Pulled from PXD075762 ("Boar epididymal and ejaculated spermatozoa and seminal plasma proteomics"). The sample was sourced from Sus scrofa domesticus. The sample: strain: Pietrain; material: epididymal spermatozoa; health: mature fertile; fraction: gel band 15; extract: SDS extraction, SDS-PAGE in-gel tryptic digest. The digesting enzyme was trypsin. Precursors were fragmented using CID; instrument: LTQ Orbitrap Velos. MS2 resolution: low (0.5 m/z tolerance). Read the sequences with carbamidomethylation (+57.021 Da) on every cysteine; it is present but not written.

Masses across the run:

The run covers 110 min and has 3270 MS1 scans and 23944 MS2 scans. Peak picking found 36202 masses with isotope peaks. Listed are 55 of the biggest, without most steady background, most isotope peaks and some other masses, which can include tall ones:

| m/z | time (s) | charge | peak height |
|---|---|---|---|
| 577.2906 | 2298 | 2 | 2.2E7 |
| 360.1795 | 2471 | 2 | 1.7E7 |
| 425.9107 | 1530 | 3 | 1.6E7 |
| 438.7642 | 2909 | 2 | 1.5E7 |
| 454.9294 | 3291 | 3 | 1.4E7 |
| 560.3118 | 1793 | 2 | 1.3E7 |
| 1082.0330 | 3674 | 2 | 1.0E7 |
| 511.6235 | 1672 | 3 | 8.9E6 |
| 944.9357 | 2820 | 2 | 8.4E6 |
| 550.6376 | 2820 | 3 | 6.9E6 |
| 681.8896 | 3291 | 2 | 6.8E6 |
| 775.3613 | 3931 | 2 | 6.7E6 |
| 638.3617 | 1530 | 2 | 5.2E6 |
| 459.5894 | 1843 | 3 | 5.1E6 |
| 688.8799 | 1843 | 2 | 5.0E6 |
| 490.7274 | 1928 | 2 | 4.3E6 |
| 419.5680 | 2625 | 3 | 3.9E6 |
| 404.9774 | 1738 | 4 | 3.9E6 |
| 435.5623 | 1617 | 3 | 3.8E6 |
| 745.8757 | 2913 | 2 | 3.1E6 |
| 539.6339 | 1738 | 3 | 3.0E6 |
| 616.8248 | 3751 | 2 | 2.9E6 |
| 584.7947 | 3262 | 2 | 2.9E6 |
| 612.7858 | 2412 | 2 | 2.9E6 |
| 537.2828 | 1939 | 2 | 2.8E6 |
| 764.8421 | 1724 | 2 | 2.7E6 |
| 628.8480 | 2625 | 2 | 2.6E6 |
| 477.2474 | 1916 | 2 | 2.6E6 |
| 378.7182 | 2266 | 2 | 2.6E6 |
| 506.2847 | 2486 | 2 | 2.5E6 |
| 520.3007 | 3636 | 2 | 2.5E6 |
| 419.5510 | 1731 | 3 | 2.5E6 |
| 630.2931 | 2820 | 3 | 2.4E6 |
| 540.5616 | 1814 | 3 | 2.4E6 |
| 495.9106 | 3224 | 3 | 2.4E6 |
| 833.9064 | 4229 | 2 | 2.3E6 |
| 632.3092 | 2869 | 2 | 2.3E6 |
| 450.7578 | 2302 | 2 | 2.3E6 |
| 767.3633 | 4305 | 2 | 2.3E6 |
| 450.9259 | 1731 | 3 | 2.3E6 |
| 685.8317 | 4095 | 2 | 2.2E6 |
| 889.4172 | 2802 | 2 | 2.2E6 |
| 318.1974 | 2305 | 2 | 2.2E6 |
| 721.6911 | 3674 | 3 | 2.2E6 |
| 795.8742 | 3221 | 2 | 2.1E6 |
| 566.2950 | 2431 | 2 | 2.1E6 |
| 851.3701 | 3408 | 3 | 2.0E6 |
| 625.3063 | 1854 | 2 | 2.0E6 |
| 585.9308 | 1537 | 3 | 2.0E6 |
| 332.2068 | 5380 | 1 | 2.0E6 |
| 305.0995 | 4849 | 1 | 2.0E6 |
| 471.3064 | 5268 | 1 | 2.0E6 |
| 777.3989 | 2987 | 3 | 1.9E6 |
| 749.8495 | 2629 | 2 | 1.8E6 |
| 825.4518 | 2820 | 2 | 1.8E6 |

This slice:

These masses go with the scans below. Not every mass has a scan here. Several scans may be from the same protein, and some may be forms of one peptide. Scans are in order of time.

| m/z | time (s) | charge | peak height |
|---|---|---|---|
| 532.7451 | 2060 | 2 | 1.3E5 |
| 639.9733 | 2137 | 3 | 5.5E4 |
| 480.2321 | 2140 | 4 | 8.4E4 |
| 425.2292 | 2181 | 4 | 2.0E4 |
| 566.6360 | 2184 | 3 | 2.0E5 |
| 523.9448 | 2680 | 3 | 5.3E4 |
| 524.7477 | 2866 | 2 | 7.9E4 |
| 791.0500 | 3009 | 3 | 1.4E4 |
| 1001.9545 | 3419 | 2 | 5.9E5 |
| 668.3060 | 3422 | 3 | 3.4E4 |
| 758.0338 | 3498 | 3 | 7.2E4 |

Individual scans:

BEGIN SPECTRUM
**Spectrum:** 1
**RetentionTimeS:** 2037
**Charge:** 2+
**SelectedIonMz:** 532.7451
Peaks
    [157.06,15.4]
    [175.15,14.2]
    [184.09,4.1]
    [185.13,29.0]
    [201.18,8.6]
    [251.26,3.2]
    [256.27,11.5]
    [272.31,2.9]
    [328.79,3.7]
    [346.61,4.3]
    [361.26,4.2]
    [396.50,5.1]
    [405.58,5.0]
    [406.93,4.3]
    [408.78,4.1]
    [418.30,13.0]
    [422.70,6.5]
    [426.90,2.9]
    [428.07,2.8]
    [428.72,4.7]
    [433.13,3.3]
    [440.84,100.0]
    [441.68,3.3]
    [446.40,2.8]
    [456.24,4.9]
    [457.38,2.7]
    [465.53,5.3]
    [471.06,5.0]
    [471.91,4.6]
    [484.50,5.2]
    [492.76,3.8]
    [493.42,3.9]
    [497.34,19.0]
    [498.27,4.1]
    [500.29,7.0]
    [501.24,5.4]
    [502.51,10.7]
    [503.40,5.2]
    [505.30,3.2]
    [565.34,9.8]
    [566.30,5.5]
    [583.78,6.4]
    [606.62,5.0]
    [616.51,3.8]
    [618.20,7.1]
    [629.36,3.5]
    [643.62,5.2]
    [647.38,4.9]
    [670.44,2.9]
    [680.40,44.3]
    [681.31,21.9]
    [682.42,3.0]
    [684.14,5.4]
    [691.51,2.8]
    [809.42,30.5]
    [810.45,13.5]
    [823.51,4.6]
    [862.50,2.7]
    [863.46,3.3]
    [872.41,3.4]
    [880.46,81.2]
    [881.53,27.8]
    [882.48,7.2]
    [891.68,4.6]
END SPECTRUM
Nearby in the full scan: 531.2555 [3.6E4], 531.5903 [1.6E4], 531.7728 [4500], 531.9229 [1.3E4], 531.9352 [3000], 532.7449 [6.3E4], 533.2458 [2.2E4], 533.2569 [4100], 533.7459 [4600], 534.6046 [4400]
Matched peaks:
a2 or y1-H2O: 157.06
y1: 175.15
b2: 185.13
b3: 256.27
y2: 361.26
y3: 418.30
y7++: 440.84
y8++: 497.34
b5: 500.29
y4: 565.34
b6-H2O: 629.36
b6: 647.38
y5: 680.40
y5 iso1: 681.31
y6: 809.42
y6 iso1: 810.45
y7-NH3: 863.46
b8-H2O: 872.41
y7: 880.46
y7 iso1: 881.53
Best hit: ALAEDM[Oxidation]GWR
Assignment confidence: very high, 99%

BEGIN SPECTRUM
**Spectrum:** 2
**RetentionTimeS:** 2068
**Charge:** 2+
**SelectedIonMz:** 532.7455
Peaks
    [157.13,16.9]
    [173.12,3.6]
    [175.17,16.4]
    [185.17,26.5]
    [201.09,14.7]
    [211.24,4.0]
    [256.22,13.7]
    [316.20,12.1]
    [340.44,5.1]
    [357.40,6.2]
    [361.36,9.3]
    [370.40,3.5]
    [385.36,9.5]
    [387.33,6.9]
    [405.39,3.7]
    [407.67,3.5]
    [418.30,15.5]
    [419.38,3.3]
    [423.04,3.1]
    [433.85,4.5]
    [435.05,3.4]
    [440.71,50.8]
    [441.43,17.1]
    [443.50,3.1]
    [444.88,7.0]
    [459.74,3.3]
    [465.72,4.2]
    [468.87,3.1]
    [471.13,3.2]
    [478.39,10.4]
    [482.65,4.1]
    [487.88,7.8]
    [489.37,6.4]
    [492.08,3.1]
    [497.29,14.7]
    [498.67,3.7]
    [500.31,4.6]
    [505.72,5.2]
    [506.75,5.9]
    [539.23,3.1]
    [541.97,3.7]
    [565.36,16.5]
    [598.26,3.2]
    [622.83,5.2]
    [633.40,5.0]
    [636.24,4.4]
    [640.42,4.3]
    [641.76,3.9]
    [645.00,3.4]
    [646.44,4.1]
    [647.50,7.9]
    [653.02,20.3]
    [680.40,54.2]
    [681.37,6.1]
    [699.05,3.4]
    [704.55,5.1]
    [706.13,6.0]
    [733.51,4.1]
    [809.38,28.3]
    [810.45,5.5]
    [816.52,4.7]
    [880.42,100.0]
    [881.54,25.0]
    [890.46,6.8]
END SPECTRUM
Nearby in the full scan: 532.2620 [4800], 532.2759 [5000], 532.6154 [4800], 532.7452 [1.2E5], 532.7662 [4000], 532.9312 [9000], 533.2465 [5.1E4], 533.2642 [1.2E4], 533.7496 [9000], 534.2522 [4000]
The same precursor as scan 1. The peaks in common include scan 1's y2, y3, y4, y5, y6, y7, y7++ and y8++.
Matched peaks:
a2 or y1-H2O: 157.13
y1: 175.17
b2: 185.17
b3: 256.22
y2: 361.36
b4: 385.36
y3: 418.30
y3 iso1: 419.38
y7++: 440.71
y8++: 497.29
b5: 500.31
y4: 565.36
y5: 680.40
y5 iso1: 681.37
y6: 809.38
y6 iso1: 810.45
y7: 880.42
y7 iso1: 881.54
b8: 890.46
Best hit: ALAEDM[Oxidation]GWR
Assignment confidence: very high, 99%

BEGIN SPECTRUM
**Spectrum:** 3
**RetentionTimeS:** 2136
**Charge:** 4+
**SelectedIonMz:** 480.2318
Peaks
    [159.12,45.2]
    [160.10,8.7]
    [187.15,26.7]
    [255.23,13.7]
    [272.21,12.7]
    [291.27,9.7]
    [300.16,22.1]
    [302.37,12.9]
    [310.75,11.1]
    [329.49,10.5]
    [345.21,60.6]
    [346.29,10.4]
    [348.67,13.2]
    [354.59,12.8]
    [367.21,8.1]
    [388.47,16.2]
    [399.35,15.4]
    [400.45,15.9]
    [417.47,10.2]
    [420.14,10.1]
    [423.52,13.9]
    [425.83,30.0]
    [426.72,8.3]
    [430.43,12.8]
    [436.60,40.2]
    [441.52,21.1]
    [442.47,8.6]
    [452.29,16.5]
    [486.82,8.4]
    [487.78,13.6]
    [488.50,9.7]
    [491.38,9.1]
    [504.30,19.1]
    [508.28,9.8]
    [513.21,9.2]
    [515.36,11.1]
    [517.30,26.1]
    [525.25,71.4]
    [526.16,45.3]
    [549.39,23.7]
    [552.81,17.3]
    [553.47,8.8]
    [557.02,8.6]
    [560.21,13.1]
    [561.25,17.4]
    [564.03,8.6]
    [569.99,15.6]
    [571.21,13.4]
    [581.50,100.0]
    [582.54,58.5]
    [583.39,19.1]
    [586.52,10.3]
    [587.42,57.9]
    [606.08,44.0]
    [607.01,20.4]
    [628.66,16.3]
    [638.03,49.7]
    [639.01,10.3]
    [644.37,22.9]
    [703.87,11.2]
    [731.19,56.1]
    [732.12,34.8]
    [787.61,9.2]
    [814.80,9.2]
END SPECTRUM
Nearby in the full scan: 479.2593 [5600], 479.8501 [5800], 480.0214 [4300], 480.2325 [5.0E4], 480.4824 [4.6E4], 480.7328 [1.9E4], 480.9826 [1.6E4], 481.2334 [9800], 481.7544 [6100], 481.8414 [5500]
Matched peaks:
b3: 345.21
y3: 399.35
y11+++: 425.83
b5: 515.36
y9++: 552.81
y10++: 581.50
y15+++: 587.42
y11++: 638.03
b6: 644.37
y13++: 731.19
y14++: 787.61
Best hit: TGWIGELGAM[Oxidation]RM[Oxidation]PSSHR
Assignment confidence: very high, 99%

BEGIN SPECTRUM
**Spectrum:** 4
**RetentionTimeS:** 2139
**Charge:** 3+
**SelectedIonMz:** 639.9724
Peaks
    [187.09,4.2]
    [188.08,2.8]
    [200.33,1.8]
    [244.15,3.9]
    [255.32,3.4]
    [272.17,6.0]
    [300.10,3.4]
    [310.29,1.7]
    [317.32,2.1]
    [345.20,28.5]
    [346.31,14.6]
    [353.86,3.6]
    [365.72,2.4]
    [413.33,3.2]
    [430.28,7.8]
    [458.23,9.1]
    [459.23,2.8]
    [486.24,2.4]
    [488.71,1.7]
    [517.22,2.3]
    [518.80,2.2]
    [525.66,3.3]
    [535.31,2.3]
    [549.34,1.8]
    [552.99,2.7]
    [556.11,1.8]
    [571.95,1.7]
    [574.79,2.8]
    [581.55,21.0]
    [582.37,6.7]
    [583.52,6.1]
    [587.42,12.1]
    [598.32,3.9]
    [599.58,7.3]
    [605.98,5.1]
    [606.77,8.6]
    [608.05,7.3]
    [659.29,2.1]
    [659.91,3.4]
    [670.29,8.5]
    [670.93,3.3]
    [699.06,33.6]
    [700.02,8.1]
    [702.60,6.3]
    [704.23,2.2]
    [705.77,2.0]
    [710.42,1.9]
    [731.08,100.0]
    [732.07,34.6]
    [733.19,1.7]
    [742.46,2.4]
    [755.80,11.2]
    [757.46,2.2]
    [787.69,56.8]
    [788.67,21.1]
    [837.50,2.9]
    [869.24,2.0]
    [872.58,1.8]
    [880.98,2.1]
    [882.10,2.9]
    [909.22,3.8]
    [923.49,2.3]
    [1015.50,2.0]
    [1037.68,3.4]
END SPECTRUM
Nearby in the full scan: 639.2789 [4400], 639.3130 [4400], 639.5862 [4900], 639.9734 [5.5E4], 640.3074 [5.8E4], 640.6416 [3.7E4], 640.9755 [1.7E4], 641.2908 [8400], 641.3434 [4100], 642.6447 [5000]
Same neutral mass as scan 3, in a different charge state and at about the same time. The peaks in common include scan 3's b3, y9++, y10++, y13++, y14++ and y15+++.
Matched peaks:
b3: 345.20
b4: 458.23
b4 iso1: 459.23
y4: 486.24
y9++: 552.99
y10++: 581.55
y15+++: 587.42
y16+++: 606.77
y12++: 702.60
y13++: 731.08
b7: 757.46
y14++: 787.69
y16++: 909.22
Best hit: TGWIGELGAM[Oxidation]RM[Oxidation]PSSHR
Assignment confidence: very high, 98%

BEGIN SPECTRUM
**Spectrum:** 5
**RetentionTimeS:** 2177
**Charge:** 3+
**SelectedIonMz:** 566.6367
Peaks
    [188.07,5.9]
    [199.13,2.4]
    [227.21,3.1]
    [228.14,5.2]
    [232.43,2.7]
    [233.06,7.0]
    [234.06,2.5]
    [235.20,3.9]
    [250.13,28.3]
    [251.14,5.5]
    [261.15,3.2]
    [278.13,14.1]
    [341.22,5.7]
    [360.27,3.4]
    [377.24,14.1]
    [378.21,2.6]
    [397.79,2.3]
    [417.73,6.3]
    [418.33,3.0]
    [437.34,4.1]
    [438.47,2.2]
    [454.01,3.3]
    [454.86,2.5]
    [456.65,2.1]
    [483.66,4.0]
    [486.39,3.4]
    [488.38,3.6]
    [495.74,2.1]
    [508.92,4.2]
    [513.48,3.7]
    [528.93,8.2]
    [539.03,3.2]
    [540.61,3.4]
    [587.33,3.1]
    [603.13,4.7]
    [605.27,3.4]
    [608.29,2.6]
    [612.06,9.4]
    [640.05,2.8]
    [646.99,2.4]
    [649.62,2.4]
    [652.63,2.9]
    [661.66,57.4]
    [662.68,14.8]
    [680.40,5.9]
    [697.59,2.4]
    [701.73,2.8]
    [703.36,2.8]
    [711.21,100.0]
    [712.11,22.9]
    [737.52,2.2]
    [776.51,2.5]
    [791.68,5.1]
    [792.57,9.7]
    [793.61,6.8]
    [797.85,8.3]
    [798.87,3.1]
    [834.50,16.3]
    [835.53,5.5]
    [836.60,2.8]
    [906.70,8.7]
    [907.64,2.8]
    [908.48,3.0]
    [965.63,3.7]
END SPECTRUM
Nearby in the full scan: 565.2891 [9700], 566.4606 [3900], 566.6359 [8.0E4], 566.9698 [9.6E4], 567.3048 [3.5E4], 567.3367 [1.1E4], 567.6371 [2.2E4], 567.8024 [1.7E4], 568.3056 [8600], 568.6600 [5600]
Matched peaks:
a2: 250.13
b2-NH3: 261.15
b2: 278.13
b3: 377.24
b3 iso1: 378.21
y7++: 417.73
y13+++: 528.93
b5-H2O: 587.33
b5: 605.27
y5: 608.29
y10++: 612.06
y11++: 661.66
y12++: 711.21
y6: 737.52
b13++: 776.51
y13++: 792.57
y7: 834.50
y7 iso1: 835.53
y8: 965.63
Best hit: NYVVEKMPEKLGYK
Assignment confidence: very high, 99%

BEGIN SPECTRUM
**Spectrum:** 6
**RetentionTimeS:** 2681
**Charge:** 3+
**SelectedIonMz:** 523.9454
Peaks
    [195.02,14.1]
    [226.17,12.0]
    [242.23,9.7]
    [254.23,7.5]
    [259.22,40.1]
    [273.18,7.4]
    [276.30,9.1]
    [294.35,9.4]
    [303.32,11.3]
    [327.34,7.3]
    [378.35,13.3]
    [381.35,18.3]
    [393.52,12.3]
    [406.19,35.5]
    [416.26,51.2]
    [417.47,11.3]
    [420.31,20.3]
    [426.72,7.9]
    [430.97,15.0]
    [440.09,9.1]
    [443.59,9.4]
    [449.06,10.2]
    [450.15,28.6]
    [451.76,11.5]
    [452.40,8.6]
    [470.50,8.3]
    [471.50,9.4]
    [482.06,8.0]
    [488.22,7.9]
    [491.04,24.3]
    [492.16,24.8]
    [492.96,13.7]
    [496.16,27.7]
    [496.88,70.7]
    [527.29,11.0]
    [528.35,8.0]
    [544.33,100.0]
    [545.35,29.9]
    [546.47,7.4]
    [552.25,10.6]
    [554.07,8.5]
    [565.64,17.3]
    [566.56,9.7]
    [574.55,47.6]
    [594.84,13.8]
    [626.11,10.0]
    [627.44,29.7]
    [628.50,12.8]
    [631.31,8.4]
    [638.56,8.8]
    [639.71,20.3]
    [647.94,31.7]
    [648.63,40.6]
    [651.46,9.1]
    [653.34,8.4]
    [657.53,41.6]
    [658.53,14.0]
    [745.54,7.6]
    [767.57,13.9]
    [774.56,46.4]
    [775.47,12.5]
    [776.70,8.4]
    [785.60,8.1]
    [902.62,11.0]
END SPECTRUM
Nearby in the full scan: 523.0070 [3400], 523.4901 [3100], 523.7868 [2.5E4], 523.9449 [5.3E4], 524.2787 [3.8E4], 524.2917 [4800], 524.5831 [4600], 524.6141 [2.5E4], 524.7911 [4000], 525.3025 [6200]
Matched peaks:
b2: 276.30
y2: 303.32
y6++ or b6++: 393.52
b3-NH3: 406.19
y3: 416.26
y7++: 450.15
y4-NH3: 527.29
y4: 544.33
y4 iso1: 545.35
b4-H2O: 552.25
y9++: 574.55
y10++: 647.94
b5-H2O: 653.34
y5: 657.53
y5 iso1: 658.53
y6: 785.60
Best hit: QM[Oxidation]FFTNKLQLQR
Assignment confidence: very high, 99%

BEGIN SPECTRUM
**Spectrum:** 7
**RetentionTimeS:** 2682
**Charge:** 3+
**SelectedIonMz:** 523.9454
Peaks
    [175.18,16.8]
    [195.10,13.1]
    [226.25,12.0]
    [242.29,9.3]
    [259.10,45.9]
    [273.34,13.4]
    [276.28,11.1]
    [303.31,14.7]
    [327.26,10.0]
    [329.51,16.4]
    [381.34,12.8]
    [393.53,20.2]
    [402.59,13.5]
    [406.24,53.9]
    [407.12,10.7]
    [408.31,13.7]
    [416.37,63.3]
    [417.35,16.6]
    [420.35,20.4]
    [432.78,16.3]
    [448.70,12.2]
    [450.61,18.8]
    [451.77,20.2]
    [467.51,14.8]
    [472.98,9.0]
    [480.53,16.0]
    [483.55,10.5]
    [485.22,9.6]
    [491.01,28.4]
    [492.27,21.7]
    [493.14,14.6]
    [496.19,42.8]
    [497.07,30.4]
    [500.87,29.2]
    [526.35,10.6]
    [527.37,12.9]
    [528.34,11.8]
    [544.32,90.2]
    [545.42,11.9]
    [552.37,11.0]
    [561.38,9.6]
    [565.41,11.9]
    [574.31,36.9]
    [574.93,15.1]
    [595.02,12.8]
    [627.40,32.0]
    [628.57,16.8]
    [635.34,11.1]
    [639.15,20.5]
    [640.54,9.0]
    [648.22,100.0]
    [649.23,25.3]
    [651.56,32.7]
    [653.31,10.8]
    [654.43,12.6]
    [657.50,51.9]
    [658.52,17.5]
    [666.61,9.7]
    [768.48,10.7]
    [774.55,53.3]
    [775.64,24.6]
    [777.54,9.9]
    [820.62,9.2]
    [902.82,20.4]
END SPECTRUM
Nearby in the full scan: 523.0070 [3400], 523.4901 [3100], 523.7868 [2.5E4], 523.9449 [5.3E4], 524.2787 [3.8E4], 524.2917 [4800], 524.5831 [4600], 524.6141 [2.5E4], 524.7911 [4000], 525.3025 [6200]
Same precursor as scan 6 and at about the same time. The peaks in common include scan 6's b2, y2, y3, y4, y5, y7++, y9++ and y10++.
Matched peaks:
y1: 175.18
b2-NH3: 259.10
b2: 276.28
y2: 303.31
y5++: 329.51
y6++ or b6++: 393.53
b3-NH3: 406.24
b3-NH3 iso1: 407.12
y3: 416.37
y3 iso1: 417.35
y7++: 450.61
y8++: 500.87
y4-H2O: 526.35
y4-NH3: 527.37
y4: 544.32
y4 iso1: 545.42
b4-H2O: 552.37
y9++: 574.31
y10++: 648.22
b5-H2O: 653.31
y5: 657.50
y5 iso1: 658.52
Best hit: QM[Oxidation]FFTNKLQLQR
Assignment confidence: very high, 99%

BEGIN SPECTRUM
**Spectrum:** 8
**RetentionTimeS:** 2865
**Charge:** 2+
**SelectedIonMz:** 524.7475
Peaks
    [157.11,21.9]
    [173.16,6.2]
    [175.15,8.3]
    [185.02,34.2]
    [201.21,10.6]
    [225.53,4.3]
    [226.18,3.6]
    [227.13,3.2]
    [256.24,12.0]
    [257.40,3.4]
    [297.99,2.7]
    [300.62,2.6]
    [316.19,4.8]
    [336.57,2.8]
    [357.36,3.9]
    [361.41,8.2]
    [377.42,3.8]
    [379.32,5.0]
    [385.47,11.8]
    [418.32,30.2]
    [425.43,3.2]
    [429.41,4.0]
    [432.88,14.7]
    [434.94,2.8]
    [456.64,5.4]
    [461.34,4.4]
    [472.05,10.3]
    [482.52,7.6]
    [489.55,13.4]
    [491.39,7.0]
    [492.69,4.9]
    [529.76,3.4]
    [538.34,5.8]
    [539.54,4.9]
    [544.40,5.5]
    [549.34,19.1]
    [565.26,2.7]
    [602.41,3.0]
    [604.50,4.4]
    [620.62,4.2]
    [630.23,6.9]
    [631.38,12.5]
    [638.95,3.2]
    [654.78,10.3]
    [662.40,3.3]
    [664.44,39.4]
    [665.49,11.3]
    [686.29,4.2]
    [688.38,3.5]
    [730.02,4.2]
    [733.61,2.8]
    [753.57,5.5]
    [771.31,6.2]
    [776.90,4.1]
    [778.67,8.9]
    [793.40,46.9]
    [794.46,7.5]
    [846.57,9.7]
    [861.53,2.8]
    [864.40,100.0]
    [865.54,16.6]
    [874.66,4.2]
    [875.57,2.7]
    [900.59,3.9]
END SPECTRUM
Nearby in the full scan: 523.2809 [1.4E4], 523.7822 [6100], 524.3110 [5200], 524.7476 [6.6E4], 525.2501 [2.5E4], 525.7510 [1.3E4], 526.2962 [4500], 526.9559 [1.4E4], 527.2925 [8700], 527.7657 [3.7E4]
Relative to scan 1, this peptide measures about 16.00 Da lighter. The peaks in common include that scan's b2, b3, y1, y2 and y3. Shifted by that mass: that scan's b6 to 631.38, y4 to 549.34, y5 to 664.44, y6 to 793.40, y7 to 864.40.
Matched peaks:
y1-H2O or a2: 157.11
y1: 175.15
b2: 185.02
b3: 256.24
y2: 361.41
y3: 418.32
y7++: 432.88
y8++: 489.55
y4: 549.34
b6: 631.38
y5: 664.44
y5 iso1: 665.49
b7: 688.38
y6: 793.40
y6 iso1: 794.46
y7: 864.40
y7 iso1: 865.54
Best hit: ALAEDMGWR
Assignment confidence: very high, 99%

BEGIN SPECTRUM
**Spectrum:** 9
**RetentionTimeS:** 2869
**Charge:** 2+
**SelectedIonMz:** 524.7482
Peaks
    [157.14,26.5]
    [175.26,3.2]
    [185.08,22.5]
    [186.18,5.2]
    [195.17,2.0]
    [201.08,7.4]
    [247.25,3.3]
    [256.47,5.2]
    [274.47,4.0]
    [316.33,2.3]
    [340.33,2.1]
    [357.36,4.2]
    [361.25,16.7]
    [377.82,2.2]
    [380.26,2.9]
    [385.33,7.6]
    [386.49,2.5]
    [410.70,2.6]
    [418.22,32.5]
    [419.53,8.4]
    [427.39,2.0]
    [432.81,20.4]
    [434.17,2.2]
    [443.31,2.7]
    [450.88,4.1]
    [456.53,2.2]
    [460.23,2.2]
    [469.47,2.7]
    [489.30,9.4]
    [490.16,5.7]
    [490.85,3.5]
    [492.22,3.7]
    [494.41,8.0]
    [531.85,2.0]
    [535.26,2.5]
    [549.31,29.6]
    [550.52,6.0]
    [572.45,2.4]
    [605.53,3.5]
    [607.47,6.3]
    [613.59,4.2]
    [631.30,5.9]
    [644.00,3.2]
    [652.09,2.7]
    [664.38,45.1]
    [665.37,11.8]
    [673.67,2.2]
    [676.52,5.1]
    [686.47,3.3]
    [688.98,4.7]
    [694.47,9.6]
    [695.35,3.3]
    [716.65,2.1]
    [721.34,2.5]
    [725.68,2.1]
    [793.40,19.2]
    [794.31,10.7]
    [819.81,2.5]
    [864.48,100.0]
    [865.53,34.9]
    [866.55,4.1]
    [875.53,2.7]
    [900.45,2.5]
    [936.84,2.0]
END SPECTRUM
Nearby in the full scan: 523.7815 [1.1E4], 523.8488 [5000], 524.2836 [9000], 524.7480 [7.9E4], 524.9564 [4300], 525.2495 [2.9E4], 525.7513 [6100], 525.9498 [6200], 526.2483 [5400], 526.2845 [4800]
Same precursor as scan 8 and at about the same time. Recurring here: scan 8's y2, y3, y4, y5, y6, y7, y7++ and y8++.
Matched peaks:
a2 or y1-H2O: 157.14
y1: 175.26
b2: 185.08
y2: 361.25
b4: 385.33
b4 iso1: 386.49
y3: 418.22
y7++: 432.81
y8++: 489.30
y4: 549.31
b6: 631.30
y5: 664.38
y5 iso1: 665.37
y6: 793.40
y6 iso1: 794.31
y7: 864.48
y7 iso1: 865.53
Best hit: ALAEDMGWR
Assignment confidence: very high, 99%

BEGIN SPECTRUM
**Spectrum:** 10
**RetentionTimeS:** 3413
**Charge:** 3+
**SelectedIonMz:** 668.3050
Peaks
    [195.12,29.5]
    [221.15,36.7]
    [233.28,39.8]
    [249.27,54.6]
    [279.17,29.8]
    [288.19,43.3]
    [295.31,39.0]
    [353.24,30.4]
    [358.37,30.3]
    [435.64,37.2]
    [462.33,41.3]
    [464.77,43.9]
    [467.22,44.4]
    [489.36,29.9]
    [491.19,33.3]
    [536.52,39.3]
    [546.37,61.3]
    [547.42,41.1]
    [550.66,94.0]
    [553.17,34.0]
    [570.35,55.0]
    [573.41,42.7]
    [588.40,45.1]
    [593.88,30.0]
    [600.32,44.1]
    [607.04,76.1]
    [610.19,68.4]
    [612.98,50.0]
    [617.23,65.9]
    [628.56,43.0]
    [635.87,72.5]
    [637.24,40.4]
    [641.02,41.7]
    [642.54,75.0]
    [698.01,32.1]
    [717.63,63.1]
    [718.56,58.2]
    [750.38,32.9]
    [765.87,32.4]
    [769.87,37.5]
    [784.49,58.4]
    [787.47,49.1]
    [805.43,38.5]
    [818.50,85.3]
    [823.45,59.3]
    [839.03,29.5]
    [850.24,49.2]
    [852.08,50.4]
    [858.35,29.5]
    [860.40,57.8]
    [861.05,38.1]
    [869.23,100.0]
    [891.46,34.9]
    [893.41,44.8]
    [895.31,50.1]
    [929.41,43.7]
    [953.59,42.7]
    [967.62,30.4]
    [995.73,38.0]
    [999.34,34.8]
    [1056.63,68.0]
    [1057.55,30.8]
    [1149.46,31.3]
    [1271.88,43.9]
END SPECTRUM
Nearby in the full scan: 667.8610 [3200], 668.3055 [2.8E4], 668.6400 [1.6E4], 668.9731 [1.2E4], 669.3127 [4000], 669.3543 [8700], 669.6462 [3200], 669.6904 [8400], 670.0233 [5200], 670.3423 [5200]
Matched peaks:
a2: 221.15
b2: 249.27
y4: 489.36
y5: 588.40
y6: 717.63
b6: 784.49
y7: 818.50
Best hit: FTQYDENTWTEVNEVK
Assignment confidence: very high, 99%

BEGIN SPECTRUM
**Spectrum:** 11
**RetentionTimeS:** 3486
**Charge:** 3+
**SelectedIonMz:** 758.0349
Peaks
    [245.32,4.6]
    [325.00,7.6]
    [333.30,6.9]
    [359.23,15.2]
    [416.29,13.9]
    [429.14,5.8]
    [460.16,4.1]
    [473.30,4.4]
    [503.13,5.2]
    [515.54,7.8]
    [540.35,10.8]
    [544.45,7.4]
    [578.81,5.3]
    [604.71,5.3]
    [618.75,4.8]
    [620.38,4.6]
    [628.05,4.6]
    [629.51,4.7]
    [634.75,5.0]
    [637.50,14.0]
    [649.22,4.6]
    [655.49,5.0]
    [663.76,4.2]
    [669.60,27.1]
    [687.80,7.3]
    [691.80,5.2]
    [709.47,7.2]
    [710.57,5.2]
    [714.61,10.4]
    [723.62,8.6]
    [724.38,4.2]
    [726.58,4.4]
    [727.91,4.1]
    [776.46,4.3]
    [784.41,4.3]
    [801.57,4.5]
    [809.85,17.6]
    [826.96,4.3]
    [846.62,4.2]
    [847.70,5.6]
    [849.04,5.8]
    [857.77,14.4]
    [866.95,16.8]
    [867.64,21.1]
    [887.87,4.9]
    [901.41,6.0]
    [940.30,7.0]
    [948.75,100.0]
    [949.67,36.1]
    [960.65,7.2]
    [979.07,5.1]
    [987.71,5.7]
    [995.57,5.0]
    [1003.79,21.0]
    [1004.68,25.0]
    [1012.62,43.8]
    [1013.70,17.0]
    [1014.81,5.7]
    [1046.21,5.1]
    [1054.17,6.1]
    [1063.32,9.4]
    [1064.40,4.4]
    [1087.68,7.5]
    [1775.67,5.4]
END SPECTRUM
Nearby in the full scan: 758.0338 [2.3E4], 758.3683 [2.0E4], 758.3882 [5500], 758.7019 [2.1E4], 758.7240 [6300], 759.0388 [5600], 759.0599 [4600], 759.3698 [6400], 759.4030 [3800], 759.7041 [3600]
Compared with scan 10, this peptide measures about 269.19 Da heavier. Shared peaks include that scan's b6. Shifted by that mass: that scan's y5 to 857.77 (y7 here), y7 to 1087.68 (y9 here).
Matched peaks:
b3-H2O: 359.23
y3: 416.29
y4: 515.54
b4: 540.35
y9++: 544.45
y10++: 637.50
b5: 655.49
y16-H2O+++: 669.60
b6: 784.41
y13++: 809.85
y7: 857.77
y14++: 866.95
y15++: 948.75
y16-H2O++: 1003.79
y16++: 1012.62
y17-H2O++: 1054.17
y17++: 1063.32
y9: 1087.68
Best hit: FTQYDENTWTEVNEVKLR
Assignment confidence: very high, 99%

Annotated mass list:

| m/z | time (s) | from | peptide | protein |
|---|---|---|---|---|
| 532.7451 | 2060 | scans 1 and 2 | ALAEDM[Oxidation]GWR | FBXO36 |
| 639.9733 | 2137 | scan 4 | TGWIGELGAM[Oxidation]RM[Oxidation]PSSHR | IL4I1 |
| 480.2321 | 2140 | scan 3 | TGWIGELGAM[Oxidation]RM[Oxidation]PSSHR | IL4I1 |
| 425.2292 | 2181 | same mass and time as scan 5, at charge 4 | NYVVEKMPEKLGYK | IL4I1 |
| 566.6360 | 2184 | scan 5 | NYVVEKMPEKLGYK | IL4I1 |
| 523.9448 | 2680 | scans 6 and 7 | QM[Oxidation]FFTNKLQLQR | FBXO36 |
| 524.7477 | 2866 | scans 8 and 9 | ALAEDMGWR | FBXO36 |
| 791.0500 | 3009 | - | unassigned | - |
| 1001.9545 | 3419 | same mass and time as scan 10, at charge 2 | FTQYDENTWTEVNEVK | IL4I1 |
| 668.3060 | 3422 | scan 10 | FTQYDENTWTEVNEVK | IL4I1 |
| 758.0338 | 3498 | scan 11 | FTQYDENTWTEVNEVKLR | IL4I1 |

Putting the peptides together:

- Scans 1, 2, 6, 7, 8 and 9: 2 peptides of F-box only protein 36 (FBXO36, F1SMZ3). These scans cover residues 151-171 of its 188 residues.
- Scans 3, 4, 5, 10 and 11: 4 peptides of Amine oxidase (IL4I1, A0A8D0TQD1). These scans cover residues 115-131 and 147-178 of its 578 residues.